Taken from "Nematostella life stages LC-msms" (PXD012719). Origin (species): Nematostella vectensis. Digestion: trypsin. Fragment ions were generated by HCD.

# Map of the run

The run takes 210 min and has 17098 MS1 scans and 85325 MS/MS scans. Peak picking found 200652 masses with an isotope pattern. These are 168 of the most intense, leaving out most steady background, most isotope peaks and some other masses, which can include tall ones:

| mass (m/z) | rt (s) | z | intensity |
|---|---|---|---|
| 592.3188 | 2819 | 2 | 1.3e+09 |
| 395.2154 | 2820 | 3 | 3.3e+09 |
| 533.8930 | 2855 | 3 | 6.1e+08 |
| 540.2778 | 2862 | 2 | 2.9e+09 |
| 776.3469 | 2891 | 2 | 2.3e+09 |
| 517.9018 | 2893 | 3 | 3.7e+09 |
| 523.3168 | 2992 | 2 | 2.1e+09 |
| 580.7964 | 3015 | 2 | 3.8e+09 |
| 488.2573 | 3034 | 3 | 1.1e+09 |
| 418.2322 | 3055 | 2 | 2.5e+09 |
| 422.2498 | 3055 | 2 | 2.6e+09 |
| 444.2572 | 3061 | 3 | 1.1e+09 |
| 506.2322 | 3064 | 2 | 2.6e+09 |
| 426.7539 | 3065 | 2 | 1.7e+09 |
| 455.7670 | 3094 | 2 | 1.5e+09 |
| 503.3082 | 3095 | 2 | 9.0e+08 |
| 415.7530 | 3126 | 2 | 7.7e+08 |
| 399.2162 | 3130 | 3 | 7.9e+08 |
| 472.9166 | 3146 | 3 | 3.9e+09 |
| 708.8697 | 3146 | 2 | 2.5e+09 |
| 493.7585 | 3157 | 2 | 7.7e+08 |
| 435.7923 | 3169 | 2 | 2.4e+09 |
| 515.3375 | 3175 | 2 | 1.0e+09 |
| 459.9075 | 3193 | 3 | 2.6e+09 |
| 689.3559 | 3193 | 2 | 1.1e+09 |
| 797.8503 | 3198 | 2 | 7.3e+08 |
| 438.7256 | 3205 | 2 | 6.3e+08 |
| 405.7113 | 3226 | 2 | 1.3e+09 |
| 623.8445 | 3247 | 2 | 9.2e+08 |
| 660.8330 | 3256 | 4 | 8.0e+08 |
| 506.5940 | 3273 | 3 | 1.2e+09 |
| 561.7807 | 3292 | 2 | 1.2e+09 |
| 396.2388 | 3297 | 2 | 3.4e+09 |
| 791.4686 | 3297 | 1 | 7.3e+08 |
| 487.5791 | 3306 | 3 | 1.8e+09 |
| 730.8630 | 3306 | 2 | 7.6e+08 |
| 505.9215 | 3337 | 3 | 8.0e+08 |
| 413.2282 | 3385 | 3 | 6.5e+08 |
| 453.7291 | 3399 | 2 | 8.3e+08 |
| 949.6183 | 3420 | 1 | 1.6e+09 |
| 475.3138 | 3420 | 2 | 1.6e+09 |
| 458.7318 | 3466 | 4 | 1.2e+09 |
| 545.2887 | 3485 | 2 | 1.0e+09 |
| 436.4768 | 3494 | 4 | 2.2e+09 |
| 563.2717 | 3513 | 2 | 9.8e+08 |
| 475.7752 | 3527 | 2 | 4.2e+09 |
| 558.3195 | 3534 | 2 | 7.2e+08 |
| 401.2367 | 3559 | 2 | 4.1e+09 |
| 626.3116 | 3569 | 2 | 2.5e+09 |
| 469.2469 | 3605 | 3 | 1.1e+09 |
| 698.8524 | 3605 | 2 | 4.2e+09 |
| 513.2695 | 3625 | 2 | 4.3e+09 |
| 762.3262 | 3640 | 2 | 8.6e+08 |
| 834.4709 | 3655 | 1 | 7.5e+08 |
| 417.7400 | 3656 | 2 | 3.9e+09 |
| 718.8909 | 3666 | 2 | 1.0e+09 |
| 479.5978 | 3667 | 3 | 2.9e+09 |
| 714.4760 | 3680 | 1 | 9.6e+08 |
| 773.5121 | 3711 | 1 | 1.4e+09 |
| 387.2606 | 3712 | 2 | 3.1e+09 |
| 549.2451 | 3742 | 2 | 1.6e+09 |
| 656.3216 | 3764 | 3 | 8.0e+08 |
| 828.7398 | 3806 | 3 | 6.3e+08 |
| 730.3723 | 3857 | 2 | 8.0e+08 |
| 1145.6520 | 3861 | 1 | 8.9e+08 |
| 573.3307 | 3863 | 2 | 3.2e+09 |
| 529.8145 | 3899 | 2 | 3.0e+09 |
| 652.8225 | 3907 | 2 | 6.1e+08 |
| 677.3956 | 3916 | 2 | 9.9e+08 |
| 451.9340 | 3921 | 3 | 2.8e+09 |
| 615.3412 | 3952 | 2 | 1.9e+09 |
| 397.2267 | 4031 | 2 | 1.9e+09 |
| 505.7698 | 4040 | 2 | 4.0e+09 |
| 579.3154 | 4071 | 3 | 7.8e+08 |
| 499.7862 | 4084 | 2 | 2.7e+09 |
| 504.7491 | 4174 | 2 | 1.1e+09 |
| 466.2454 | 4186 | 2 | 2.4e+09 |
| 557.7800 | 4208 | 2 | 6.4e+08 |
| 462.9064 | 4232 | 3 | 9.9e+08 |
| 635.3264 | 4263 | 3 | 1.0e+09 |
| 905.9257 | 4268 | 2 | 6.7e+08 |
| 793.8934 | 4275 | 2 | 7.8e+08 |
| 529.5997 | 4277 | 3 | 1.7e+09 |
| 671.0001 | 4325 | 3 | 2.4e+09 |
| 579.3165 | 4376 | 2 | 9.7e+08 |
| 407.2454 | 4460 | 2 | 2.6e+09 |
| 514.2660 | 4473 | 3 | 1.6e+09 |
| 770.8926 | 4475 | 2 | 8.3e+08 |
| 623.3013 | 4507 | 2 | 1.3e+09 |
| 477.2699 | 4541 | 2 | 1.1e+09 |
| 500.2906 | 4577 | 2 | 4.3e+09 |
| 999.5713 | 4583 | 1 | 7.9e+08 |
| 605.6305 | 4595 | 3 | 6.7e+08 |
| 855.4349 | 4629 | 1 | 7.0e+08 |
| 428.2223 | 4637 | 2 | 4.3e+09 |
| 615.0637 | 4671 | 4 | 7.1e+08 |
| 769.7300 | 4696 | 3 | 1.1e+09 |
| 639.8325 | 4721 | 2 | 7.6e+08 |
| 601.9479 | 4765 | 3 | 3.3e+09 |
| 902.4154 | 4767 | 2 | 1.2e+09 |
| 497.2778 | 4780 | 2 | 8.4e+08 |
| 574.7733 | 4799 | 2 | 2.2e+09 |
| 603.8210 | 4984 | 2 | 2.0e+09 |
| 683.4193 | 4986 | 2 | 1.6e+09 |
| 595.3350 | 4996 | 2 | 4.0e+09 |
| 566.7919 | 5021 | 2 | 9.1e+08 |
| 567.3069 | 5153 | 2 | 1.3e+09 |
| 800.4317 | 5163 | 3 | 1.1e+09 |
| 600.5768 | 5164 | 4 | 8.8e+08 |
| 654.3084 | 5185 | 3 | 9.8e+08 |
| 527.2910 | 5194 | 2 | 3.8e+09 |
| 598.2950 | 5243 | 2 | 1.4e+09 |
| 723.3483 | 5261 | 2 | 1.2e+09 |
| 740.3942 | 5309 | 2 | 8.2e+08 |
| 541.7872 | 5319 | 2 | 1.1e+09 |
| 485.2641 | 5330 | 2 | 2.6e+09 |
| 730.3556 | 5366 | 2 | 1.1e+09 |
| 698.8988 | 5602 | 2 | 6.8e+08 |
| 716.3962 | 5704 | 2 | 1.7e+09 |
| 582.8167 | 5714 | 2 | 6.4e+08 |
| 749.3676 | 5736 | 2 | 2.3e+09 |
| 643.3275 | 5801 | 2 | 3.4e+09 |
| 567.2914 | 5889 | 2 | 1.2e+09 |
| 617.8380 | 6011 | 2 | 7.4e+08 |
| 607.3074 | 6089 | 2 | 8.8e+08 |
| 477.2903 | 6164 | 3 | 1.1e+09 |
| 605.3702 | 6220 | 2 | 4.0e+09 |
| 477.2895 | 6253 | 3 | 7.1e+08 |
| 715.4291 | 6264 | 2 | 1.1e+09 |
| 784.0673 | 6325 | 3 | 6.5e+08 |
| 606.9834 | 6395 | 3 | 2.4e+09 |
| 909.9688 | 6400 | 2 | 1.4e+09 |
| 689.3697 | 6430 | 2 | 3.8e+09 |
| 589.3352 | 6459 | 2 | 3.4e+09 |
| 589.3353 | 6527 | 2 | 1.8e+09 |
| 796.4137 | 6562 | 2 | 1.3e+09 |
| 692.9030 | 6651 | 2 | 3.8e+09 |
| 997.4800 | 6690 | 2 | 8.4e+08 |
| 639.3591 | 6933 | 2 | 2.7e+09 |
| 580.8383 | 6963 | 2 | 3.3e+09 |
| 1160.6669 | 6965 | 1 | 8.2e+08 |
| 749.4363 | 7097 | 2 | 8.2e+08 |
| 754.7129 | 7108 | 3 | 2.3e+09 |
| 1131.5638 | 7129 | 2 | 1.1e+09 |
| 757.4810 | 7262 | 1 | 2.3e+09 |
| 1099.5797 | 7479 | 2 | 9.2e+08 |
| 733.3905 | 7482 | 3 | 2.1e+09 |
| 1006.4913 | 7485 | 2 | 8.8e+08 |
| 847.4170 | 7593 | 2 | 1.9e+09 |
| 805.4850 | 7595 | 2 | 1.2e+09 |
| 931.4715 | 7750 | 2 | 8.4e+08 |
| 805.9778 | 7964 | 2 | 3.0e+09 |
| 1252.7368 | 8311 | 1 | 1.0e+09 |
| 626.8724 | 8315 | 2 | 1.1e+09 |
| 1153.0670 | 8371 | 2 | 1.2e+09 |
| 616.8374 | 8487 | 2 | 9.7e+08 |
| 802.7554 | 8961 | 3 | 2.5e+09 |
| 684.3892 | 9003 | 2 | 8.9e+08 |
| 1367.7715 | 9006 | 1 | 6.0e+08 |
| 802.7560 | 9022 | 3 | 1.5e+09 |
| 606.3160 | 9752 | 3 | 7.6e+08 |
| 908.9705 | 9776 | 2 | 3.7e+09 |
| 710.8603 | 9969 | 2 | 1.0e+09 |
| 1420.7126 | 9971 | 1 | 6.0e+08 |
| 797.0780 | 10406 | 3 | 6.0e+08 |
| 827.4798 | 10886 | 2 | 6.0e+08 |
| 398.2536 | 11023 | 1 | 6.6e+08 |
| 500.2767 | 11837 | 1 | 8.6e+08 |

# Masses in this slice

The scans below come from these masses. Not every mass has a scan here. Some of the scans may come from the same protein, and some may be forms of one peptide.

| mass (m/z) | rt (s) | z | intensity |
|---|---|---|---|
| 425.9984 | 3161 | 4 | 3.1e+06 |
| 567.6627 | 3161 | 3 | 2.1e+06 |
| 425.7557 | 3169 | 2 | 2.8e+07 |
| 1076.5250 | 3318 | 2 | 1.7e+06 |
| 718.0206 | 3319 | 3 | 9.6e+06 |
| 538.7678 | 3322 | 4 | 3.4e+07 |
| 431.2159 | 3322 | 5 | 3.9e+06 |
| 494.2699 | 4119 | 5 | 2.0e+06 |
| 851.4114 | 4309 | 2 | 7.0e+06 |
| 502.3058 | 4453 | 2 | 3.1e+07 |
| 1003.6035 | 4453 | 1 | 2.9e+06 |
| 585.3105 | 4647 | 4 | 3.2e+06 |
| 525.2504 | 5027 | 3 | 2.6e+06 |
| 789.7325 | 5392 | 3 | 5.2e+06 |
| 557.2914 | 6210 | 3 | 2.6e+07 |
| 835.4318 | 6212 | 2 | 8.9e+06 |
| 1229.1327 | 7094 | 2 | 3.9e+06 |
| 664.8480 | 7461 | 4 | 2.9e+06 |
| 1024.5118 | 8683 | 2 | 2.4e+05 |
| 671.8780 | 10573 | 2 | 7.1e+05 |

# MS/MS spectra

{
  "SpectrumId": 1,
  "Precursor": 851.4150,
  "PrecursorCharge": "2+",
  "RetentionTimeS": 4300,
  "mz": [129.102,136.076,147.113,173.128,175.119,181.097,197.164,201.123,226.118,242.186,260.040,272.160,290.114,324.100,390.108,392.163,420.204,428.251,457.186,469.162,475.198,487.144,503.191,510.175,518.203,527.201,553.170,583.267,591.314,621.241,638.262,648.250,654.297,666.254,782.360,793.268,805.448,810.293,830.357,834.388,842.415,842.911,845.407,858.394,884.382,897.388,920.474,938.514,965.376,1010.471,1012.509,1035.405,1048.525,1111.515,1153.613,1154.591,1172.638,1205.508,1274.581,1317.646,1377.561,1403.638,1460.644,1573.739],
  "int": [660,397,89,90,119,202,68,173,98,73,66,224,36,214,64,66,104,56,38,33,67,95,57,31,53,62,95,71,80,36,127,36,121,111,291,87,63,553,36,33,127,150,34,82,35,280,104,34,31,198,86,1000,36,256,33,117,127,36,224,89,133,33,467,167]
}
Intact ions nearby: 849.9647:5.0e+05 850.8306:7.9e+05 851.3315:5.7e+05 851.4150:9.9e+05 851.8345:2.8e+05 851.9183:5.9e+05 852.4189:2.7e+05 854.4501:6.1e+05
Fragment annotation: 175.119 [y1 +R], 420.204 [y4 +GGM], 583.267 [y5 +Y], 654.297 [y6 +A], 782.360 [y7 +Q], 897.388 [y8 +D], 1010.471 [y9 +I], 1111.515 [y10 +T], 1274.581 [y11 +Y], 1403.638 [y12 +E], 1460.644 [y13 +G], 1573.739 [y14 +L], 242.186 [b2 +KL], 428.251 [b4 +GE], 591.314 [b5 +Y], 805.448 [b7 +TI], 920.474 [b8 +D], 1048.525 [b9 +Q], 842.415 [precursor-H2O²⁺], 842.911 [precursor-NH3²⁺], 136.076 [imm Y]
Candidate: KLGEYTIDQAYGGMR
Conf.: 99%
Protein: Citrate synthase (NEMVEDRAFT_v1g82156, A7RI62)

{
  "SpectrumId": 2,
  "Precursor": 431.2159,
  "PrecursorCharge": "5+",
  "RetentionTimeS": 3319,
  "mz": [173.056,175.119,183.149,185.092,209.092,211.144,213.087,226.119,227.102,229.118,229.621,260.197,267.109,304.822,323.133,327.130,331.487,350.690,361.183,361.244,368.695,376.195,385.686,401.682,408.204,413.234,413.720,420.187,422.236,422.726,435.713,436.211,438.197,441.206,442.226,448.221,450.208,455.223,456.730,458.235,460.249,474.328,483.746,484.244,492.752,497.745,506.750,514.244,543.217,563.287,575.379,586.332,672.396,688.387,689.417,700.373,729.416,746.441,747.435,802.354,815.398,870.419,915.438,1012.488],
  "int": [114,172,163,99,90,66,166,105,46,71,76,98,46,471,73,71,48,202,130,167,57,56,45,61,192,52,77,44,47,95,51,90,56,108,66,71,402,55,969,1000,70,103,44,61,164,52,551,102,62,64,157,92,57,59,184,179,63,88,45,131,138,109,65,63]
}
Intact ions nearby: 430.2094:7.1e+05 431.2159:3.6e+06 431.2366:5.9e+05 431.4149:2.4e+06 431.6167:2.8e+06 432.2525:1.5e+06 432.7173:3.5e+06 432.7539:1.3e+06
Fragment annotation: 175.119 [y1 +R], 361.183 [y3 +GE], 458.235 [y4 +P], 229.621 [y4²⁺], 586.332 [y5 +K], 700.373 [y6 +N], 350.690 [y6²⁺], 815.398 [y7 +D], 408.204 [y7²⁺], 456.730 [y8²⁺ +P], 304.822 [y8³⁺], 514.244 [y9²⁺ +D], 802.354 [b6], 401.682 [b6²⁺], 450.208 [b7²⁺ +P], 1012.488 [b8 +L], 506.750 [b8²⁺], 563.287 [b9²⁺ +L], 441.206 [y4-NH3], 448.221 [y8-NH3²⁺], 497.745 [b8-H2O²⁺], 183.149 [int PL-CO], 185.092 [int DP-CO], 209.092 [int EP-H2O], 211.144 [int PL], 213.087 [int DP], 227.102 [int EP], 229.118 [int LD], 267.109 [int HE], 327.130 [int PDN], 455.223 [int PDNK], 543.217 [int HEFE]
Candidate: MKHEFEPLLDPDNKPGER
Conf.: 99%
Protein: UspA domain-containing protein (NEMVEDRAFT_v1g242155, A7S1B4)

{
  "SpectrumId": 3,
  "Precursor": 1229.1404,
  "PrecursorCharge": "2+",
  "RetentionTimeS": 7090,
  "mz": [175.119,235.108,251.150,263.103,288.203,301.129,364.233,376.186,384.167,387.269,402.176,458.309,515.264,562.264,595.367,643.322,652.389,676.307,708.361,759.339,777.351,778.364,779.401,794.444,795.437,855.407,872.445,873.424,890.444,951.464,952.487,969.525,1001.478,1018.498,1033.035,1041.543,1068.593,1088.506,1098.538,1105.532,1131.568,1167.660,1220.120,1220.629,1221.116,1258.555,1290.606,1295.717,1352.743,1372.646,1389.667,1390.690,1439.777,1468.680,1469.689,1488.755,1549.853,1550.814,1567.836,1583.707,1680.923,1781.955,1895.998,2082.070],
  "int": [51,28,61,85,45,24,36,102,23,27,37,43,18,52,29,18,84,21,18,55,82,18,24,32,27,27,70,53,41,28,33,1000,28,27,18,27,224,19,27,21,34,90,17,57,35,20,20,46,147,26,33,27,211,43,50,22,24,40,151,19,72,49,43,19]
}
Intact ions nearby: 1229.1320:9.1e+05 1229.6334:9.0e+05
Fragment annotation: 175.119 [y1 +R], 288.203 [y2 +L], 387.269 [y3 +V], 458.309 [y4 +A], 595.367 [y5 +H], 652.389 [y6 +G], 969.525 [y9 +PGY], 1068.593 [y10 +V], 1167.660 [y11 +V], 1295.717 [y12 +Q], 1352.743 [y13 +G], 1439.777 [y14 +S], 1567.836 [y15 +Q], 1680.923 [y16 +L], 1781.955 [y17 +T], 1895.998 [y18 +N], 2082.070 [y19 +W], 1041.543 [y19²⁺], 263.103 [b2 +DF], 376.186 [b3 +I], 562.264 [b4 +W], 676.307 [b5 +N], 777.351 [b6 +T], 890.444 [b7 +L], 1018.498 [b8 +Q], 1105.532 [b9 +S], 1290.606 [b11 +GQ], 1389.667 [b12 +V], 1488.755 [b13 +V], 952.487 [y9-NH3], 1550.814 [y15-NH3], 1033.035 [y19-NH3²⁺], 759.339 [b6-H2O], 873.424 [b7-NH3], 1001.478 [b8-NH3], 1088.506 [b9-NH3], 1372.646 [b12-NH3], 235.108 [a2], 1220.120 [precursor-H2O²⁺], 1220.629 [precursor-NH3²⁺], 301.129 [int WN], 384.167 [int WNT-H2O], 402.176 [int WNT], 515.264 [int IWNT]
Candidate: DFIWNTLQSGQVVPGYGHAVLR
Conf.: 99%
Protein: Citrate synthase (NEMVEDRAFT_v1g82156, A7RI62)

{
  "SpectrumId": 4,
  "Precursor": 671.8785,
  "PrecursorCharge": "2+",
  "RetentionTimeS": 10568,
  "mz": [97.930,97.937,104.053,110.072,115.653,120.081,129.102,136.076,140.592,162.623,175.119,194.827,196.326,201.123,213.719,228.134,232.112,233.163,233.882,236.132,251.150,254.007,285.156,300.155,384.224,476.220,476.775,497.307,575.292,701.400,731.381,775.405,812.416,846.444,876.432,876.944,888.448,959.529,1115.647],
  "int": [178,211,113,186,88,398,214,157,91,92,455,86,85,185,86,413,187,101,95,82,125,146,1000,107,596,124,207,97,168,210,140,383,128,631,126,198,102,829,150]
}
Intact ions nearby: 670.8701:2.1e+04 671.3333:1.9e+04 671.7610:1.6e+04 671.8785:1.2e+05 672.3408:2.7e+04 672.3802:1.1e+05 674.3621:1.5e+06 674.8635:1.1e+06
Fragment annotation: 175.119 [y1 +R], 476.220 [y3 +WD], 575.292 [y4 +V], 775.405 [y6 +SL], 846.444 [y7 +A], 959.529 [y8 +L], 228.134 [b2 +[+43.0058]-AL], 285.156 [b3 +G], 384.224 [b4 +V], 497.307 [b5 +L], 201.123 [int SL]
Candidate: [+43.0058]-ALGVLASLVWDR
Conf.: 85%
Protein: Citrate synthase (NEMVEDRAFT_v1g82156, A7RI62)

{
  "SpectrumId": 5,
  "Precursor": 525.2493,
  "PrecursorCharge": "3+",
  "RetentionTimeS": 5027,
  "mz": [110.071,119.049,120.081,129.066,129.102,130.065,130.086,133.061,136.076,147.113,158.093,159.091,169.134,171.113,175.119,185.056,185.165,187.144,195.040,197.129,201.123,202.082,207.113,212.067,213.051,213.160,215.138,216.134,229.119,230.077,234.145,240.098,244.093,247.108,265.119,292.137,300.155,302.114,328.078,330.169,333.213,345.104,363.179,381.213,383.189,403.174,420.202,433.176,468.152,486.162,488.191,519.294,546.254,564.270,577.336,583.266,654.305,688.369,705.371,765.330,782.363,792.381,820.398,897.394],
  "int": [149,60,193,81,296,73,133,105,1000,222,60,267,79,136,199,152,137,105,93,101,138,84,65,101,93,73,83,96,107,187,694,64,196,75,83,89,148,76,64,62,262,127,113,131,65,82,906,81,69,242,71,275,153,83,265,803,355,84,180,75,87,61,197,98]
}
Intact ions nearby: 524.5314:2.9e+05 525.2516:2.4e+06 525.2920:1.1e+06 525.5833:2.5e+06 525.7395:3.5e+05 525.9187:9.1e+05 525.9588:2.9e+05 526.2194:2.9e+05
Compared with scan 1, this peptide measures about 128.09 Da lighter. Recurring here: that scan's y1, y4, y5, y6, y7 and y8. Shifted by that mass: scan 1's b4 to 300.155 (b3 here), b8 to 792.381 (b7 here).
Fragment annotation: 175.119 [y1 +R], 363.179 [y3 +GM], 420.202 [y4 +G], 583.266 [y5 +Y], 292.137 [y5²⁺], 654.305 [y6 +A], 782.363 [y7 +Q], 897.394 [y8 +D], 171.113 [b2 +LG], 300.155 [b3 +E], 564.270 [b5 +YT], 792.381 [b7 +ID], 158.093 [y1-NH3], 403.174 [y4-NH3], 765.330 [y7-NH3], 546.254 [b5-H2O], 187.144 [int TI-CO], 197.129 [int TI-H2O], 201.123 [int ID-CO], 215.138 [int TI], 229.119 [int ID], 244.093 [int DQ], 247.108 [int YT-H2O], 265.119 [int YT], 330.169 [int TID], 136.076 [imm Y]
Candidate: LGEYTIDQAYGGMR
Conf.: 99%
Protein: Citrate synthase (NEMVEDRAFT_v1g82156, A7RI62)
Likely co-fragmented peptide: DNDWWVSK [z=2] - 147.113 [y1], 230.077 [b2], 234.145 [y2], 333.213 [y3], 345.104 [b3], 519.294 [y4], 705.371 [y5], 820.398 [y6]

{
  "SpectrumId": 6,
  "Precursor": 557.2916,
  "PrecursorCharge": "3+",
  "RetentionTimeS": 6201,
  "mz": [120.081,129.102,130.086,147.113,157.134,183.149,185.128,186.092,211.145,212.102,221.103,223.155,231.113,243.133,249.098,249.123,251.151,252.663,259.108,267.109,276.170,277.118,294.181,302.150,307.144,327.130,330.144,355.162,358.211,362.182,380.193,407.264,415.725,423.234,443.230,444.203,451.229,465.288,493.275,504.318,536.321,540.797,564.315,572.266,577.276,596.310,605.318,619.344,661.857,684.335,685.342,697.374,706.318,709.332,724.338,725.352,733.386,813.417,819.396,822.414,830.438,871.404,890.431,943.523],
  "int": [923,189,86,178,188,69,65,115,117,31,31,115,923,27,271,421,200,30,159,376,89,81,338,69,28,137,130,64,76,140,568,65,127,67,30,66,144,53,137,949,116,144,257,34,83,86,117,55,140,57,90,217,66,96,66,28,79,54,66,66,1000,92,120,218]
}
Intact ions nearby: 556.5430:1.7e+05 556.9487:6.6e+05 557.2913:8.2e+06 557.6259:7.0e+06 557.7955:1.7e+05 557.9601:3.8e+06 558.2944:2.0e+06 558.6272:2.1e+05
Fragment annotation: 147.113 [y1 +K], 294.181 [y2 +F], 407.264 [y3 +L], 504.318 [y4 +P], 252.663 [y4²⁺], 619.344 [y5 +D], 733.386 [y6 +N], 830.438 [y7 +P], 415.725 [y7²⁺], 943.523 [y8 +L], 540.797 [y9²⁺ +H], 605.318 [y10²⁺ +E], 661.857 [y11²⁺ +L], 697.374 [y12²⁺ +A], 277.118 [b2 +EF], 129.102 [y1-H2O], 130.086 [y1-NH3], 276.170 [y2-H2O], 813.417 [y7-NH3], 596.310 [y10-H2O²⁺], 259.108 [b2-H2O], 330.144 [b3-H2O], 443.230 [b4-H2O], 572.266 [b5-H2O], 709.332 [b6-H2O], 822.414 [b7-H2O], 249.123 [a2], 157.134 [int AL-CO], 183.149 [int LP-CO], 185.128 [int AL], 211.145 [int LP], 212.102 [int PN], 223.155 [int HL-CO], 243.133 [int LE], 249.098 [int EH-H2O], 251.151 [int HL], 267.109 [int EH], 327.130 [int PND], 358.211 [int PLF], 362.182 [int LEH-H2O], 380.193 [int LEH], 451.229 [int ALEH], 493.275 [int LEHL], 684.335 [int PNDPLF], 120.081 [imm F]
Candidate: EFALEHLPNDPLFK
Conf.: 99%
Protein: Citrate synthase (NEMVEDRAFT_v1g82156, A7RI62)

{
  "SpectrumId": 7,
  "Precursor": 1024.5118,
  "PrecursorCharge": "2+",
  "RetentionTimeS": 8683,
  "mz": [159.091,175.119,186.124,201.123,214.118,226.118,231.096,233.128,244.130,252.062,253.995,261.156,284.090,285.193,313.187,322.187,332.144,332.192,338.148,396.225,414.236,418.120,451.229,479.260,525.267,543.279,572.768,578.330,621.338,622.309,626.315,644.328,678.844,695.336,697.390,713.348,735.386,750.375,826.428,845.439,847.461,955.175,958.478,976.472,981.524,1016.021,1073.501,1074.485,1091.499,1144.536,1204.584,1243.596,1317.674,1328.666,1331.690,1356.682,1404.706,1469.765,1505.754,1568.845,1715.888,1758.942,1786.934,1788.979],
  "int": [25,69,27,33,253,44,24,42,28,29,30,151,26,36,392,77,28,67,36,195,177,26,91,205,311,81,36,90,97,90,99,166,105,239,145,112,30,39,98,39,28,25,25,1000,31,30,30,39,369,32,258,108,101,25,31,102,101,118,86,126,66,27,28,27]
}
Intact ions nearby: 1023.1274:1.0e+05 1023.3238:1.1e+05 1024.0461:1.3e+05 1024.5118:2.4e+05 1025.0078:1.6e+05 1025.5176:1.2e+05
Fragment annotation: 175.119 [y1 +R], 322.187 [y2 +F], 451.229 [y3 +E], 621.338 [y5 +GI], 750.375 [y6 +E], 976.472 [y8 +PE], 1091.499 [y9 +D], 1204.584 [y10 +L], 1317.674 [y11 +L], 1404.706 [y12 +S], 1505.754 [y13 +T], 214.118 [b2 +[+43.0058]-GL], 313.187 [b3 +V], 414.236 [b4 +T], 543.279 [b5 +E], 644.328 [b6 +T], 1073.501 [y9-H2O], 1074.485 [y9-NH3], 396.225 [b4-H2O], 525.267 [b5-H2O], 626.315 [b6-H2O], 713.348 [b7-H2O], 826.428 [b8-H2O], 186.124 [a2], 285.193 [a3], 201.123 [int VT], 231.096 [int TE], 332.144 [int TET]
Candidate: [+43.0058]-GLVTETSLLDPEEGIEFR
Conf.: 90%
Protein: Citrate synthase (NEMVEDRAFT_v1g82156, A7RI62)

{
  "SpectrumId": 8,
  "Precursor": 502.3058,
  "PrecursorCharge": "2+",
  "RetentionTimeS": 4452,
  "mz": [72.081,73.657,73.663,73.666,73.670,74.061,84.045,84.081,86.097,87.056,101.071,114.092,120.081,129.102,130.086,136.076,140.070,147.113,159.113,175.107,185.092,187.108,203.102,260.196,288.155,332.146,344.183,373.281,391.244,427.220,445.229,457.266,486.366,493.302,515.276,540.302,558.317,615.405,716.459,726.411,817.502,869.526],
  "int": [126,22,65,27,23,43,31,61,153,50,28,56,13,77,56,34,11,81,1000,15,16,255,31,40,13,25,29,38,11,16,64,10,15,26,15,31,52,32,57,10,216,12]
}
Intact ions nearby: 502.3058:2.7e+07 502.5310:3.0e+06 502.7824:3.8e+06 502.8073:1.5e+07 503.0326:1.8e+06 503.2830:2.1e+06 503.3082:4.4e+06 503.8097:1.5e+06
Fragment annotation: 147.113 [y1 +K], 260.196 [y2 +I], 373.281 [y3 +L], 486.366 [y4 +L], 615.405 [y5 +E], 716.459 [y6 +T], 817.502 [y7 +T], 187.108 [b2 +SV], 288.155 [b3 +T], 129.102 [y1-H2O], 130.086 [y1-NH3], 159.113 [a2], 493.302 [precursor-H2O²⁺], 175.107 [int TT-CO], 185.092 [int TT-H2O], 203.102 [int TT], 332.146 [int TTE], 344.183 [int TEL], 445.229 [int TTEL], 457.266 [int TELL], 72.081 [imm V], 74.061 [imm T], 84.045 [imm E-H2O], 84.081 [imm K-NH3], 86.097 [imm L/I]
Candidate: SVTTELLIK
Conf.: 99%
Protein: Citrate synthase (NEMVEDRAFT_v1g82156, A7RI62)

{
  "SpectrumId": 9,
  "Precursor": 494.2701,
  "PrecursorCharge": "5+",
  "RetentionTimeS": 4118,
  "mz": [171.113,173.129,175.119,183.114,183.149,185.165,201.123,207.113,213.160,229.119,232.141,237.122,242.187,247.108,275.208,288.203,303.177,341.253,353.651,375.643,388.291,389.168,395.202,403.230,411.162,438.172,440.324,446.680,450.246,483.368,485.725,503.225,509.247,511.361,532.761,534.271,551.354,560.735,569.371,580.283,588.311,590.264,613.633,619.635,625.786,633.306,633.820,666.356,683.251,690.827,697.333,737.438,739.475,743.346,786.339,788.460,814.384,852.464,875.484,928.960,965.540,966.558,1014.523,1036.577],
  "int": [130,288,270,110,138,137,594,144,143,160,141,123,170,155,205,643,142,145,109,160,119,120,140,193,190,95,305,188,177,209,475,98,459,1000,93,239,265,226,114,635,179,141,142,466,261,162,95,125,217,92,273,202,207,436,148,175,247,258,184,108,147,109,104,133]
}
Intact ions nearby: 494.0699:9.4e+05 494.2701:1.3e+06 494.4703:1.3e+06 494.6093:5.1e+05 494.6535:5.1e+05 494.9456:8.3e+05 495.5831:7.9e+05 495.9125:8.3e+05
Fragment annotation: 275.208 [y2 +KK], 388.291 [y3 +L], 551.354 [y4 +Y], 737.438 [y5 +W], 852.464 [y6 +D], 965.540 [y7 +L], 1036.577 [y8 +A], 666.356 [y11²⁺ +SHA], 928.960 [y16²⁺], 619.635 [y16³⁺], 341.253 [b3 +KVL], 440.324 [b4 +V], 511.361 [b5 +A], 483.368 [a5], 411.162 [int GSEH]
Candidate: KVLVAVDGSEHSHAALDWYLKK with an M+1 precursor
Conf.: 99%
Protein: UspA domain-containing protein (NEMVEDRAFT_v1g242155, A7S1B4)

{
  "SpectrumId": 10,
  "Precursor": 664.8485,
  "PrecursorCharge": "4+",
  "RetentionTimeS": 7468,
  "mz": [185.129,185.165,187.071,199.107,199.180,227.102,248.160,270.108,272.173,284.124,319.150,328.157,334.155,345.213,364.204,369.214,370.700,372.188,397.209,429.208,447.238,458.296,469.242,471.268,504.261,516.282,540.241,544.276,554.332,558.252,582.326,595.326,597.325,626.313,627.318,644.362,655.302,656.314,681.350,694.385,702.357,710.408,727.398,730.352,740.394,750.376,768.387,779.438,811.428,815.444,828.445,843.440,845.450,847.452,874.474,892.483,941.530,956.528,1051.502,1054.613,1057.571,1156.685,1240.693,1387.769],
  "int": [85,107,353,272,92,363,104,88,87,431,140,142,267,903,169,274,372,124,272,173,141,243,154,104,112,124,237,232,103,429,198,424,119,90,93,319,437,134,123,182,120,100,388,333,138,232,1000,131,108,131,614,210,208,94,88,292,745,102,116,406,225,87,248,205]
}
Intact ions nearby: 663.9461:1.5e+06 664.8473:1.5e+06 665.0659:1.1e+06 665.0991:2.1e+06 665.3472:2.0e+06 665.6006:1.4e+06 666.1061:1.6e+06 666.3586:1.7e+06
Fragment annotation: 248.160 [y2 +TK], 345.213 [y3 +P], 458.296 [y4 +I], 644.362 [y6 +GE], 187.071 [b2 +AD], 429.208 [b5 +GGK], 558.252 [b6 +E], 655.302 [b7 +P], 328.157 [b7²⁺], 768.387 [b8 +L], 1051.502 [b11 +PEG], 727.398 [y7-H2O], 364.204 [y7-H2O²⁺], 540.241 [b6-H2O], 319.150 [b7-H2O²⁺], 750.376 [b8-H2O], 740.394 [a8], 284.124 [int PEG], 372.188 [int GGKE], 397.209 [int LPEG], 447.238 [int IFW], 504.261 [int GIFW], 516.282 [int LLM[+57.0215]T], 544.276 [int PEGIF], 730.352 [int PEGIFW]
Candidate: ADGGKEPLPEGIFWLLM[+57.0215]TGEIPTK
Conf.: 30%
Lower-ranked matches: ADGGKEPLPE[+57.0215]GIFWLLMTGEIPTK [5%]
These differ only in where the modification sits.
Protein: Citrate synthase (NEMVEDRAFT_v1g82156, A7RI62), if the peptide is right

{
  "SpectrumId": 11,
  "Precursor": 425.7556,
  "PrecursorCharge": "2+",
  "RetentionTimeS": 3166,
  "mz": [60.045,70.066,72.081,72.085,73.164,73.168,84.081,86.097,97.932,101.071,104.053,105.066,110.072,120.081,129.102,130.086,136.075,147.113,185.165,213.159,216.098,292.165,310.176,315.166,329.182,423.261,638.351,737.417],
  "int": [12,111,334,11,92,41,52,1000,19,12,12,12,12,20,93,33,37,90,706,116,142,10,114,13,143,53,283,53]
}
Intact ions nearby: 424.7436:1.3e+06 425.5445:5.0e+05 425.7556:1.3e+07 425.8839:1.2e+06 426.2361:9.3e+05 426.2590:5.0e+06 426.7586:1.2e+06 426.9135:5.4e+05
Fragment annotation: 147.113 [y1 +K], 310.176 [y2 +Y], 423.261 [y3 +L], 638.351 [y5 +SQ], 737.417 [y6 +V], 213.159 [b2 +LV], 129.102 [y1-H2O], 130.086 [y1-NH3], 292.165 [y2-H2O], 185.165 [a2], 216.098 [int SQ], 315.166 [int VSQ], 329.182 [int SQL], 60.045 [imm S], 72.081 [imm V], 84.081 [imm K-NH3], 86.097 [imm L/I], 101.071 [imm Q], 136.075 [imm Y]
Candidate: LVSQLYK
Conf.: 98%
Protein: Citrate synthase (NEMVEDRAFT_v1g82156, A7RI62)

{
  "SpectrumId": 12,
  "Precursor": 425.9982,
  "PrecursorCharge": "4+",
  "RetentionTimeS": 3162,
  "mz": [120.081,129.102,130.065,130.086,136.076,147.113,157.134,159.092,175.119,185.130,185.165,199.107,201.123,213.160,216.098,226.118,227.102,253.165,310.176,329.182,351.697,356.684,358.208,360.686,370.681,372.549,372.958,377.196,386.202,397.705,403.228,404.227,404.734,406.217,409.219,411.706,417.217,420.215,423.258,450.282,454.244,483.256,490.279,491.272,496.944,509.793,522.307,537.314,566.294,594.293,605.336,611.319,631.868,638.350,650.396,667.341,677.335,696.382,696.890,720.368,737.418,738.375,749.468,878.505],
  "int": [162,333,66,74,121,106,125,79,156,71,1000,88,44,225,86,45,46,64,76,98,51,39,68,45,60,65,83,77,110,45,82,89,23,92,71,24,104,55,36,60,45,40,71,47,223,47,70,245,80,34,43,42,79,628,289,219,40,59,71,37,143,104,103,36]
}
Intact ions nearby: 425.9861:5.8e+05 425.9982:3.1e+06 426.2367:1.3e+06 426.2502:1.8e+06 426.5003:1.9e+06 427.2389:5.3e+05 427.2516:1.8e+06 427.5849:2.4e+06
Fragment annotation: 147.113 [y1 +K], 450.282 [y3 +FR], 537.314 [y4 +S], 650.396 [y5 +L], 749.468 [y6 +V], 878.505 [y7 +E], 631.868 [y10²⁺ +KQQ], 696.382 [y11²⁺ +E], 496.944 [y12³⁺ +P], 372.958 [y12⁴⁺], 213.160 [b2 +IV], 129.102 [y1-H2O], 130.086 [y1-NH3], 403.228 [b7-H2O²⁺], 185.165 [a2], 386.202 [int EKQ], 483.256 [int PEKQ], 120.081 [imm F], 696.890 [y11²⁺ M+1]
Candidate: IVPEKQQEVLSFRK
Conf.: 99%
Protein: Citrate synthase (NEMVEDRAFT_v1g82156, A7RI62)

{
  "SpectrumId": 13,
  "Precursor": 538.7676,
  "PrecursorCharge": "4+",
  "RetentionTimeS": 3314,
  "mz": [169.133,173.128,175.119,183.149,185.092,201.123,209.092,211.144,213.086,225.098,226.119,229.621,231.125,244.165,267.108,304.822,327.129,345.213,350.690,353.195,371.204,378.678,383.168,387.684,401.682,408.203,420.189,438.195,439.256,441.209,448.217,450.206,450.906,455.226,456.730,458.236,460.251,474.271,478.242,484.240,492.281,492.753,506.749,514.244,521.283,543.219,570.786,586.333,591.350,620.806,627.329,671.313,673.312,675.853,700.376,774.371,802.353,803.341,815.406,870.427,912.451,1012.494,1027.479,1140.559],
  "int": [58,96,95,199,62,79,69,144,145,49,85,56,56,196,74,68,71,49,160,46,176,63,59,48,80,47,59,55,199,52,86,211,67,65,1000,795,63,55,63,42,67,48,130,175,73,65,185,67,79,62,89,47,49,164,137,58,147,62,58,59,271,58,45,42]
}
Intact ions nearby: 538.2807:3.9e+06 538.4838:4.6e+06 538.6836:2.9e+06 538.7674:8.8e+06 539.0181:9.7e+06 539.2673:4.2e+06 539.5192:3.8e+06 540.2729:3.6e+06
Same neutral mass as scan 2, in a different charge state and at about the same time. The peaks in common include that scan's y5, y6, y6²⁺, y7, y7²⁺, y8²⁺, y8³⁺ and y9²⁺.
Fragment annotation: 175.119 [y1 +R], 458.236 [y4 +PGE], 229.621 [y4²⁺], 586.333 [y5 +K], 700.376 [y6 +N], 350.690 [y6²⁺], 815.406 [y7 +D], 408.203 [y7²⁺], 912.451 [y8 +P], 456.730 [y8²⁺], 304.822 [y8³⁺], 1027.479 [y9 +D], 514.244 [y9²⁺], 1140.559 [y10 +L], 570.786 [y10²⁺], 627.329 [y11²⁺ +L], 675.853 [y12²⁺ +P], 450.906 [y12³⁺], 673.312 [b5], 802.353 [b6 +E], 401.682 [b6²⁺], 450.206 [b7²⁺ +P], 1012.494 [b8 +L], 506.749 [b8²⁺], 620.806 [b10²⁺ +LD], 441.209 [y4-NH3], 448.217 [y8-NH3²⁺], 183.149 [int PL-CO], 185.092 [int DP-CO], 211.144 [int PL], 213.086 [int DP], 267.108 [int HE], 327.129 [int PDN], 439.256 [int PLLD], 455.226 [int PDNK], 543.219 [int HEFE]
Candidate: MKHEFEPLLDPDNKPGER
Conf.: 99%
Protein: UspA domain-containing protein (NEMVEDRAFT_v1g242155, A7S1B4)

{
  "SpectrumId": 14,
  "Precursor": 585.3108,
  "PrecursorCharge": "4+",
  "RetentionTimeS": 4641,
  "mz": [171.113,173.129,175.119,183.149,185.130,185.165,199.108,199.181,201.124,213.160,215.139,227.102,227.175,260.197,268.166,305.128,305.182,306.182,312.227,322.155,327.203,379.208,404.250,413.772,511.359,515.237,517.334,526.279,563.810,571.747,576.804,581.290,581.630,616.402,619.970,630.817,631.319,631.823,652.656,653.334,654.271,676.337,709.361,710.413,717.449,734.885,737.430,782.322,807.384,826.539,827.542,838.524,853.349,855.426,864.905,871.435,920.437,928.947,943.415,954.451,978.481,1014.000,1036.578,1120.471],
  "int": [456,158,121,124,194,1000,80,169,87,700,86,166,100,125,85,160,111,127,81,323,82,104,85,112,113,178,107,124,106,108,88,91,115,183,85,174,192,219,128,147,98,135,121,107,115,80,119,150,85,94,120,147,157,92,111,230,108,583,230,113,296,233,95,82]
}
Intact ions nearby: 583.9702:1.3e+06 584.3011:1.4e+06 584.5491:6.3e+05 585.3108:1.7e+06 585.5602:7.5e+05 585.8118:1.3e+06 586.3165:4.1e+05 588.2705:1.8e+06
Fragment annotation: 737.430 [y5], 1036.578 [y8 +ALD], 734.885 [y12²⁺], 871.435 [y15²⁺ +GSE], 581.290 [y15³⁺], 928.947 [y16²⁺ +D], 978.481 [y17²⁺ +V], 652.656 [y17³⁺], 1014.000 [y18²⁺ +A], 676.337 [y18³⁺], 709.361 [y19³⁺ +V], 213.160 [b2 +VL], 312.227 [b3 +V], 920.437 [y16-NH3²⁺], 185.165 [a2], 581.630 [y15³⁺ M+1]
Candidate: VLVAVDGSEHSHAALDWYLKK
Conf.: 90%
Protein: UspA domain-containing protein (NEMVEDRAFT_v1g242155, A7S1B4)

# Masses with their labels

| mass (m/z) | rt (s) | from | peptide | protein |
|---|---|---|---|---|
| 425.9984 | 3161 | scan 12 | IVPEKQQEVLSFRK | Citrate synthase (A7RI62) |
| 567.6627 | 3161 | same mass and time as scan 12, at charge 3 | IVPEKQQEVLSFRK | Citrate synthase (A7RI62) |
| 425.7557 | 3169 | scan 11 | LVSQLYK | Citrate synthase (A7RI62) |
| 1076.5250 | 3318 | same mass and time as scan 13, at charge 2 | MKHEFEPLLDPDNKPGER | UspA domain-containing protein (A7S1B4) |
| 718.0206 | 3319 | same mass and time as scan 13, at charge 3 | MKHEFEPLLDPDNKPGER | UspA domain-containing protein (A7S1B4) |
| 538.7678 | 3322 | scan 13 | MKHEFEPLLDPDNKPGER | UspA domain-containing protein (A7S1B4) |
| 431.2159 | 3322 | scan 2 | MKHEFEPLLDPDNKPGER | UspA domain-containing protein (A7S1B4) |
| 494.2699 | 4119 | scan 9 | KVLVAVDGSEHSHAALDWYLKK with an M+1 precursor | UspA domain-containing protein (A7S1B4) |
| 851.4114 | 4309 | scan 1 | KLGEYTIDQAYGGMR | Citrate synthase (A7RI62) |
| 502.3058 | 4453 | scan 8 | SVTTELLIK | Citrate synthase (A7RI62) |
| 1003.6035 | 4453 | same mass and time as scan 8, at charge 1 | SVTTELLIK | Citrate synthase (A7RI62) |
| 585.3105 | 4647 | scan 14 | VLVAVDGSEHSHAALDWYLKK | UspA domain-containing protein (A7S1B4) |
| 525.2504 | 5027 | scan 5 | LGEYTIDQAYGGMR | Citrate synthase (A7RI62) |
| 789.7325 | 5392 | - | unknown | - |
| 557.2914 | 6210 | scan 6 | EFALEHLPNDPLFK | Citrate synthase (A7RI62) |
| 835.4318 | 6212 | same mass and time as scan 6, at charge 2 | EFALEHLPNDPLFK | Citrate synthase (A7RI62) |
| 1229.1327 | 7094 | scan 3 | DFIWNTLQSGQVVPGYGHAVLR | Citrate synthase (A7RI62) |
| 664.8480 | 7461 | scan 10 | ADGGKEPLPEGIFWLLM[+57.0215]TGEIPTK (only a guess) | Citrate synthase (A7RI62), if the peptide is right |
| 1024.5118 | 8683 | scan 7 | [+43.0058]-GLVTETSLLDPEEGIEFR | Citrate synthase (A7RI62) |
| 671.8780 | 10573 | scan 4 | [+43.0058]-ALGVLASLVWDR | Citrate synthase (A7RI62) |

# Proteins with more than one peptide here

- Scans 1, 3, 4, 5, 6, 7, 8, 11 and 12: 9 peptides of Citrate synthase (NEMVEDRAFT_v1g82156, A7RI62). These scans cover residues 9-22, 28-42, 46-63, 298-319, 330-350, 397-408 and 419-427 of its 431 residues. Scan 10 may belong here too.
- Scans 2, 9, 13 and 14: 3 peptides of UspA domain-containing protein (NEMVEDRAFT_v1g242155, A7S1B4). These scans cover residues 4-25 and 87-104 of its 157 residues.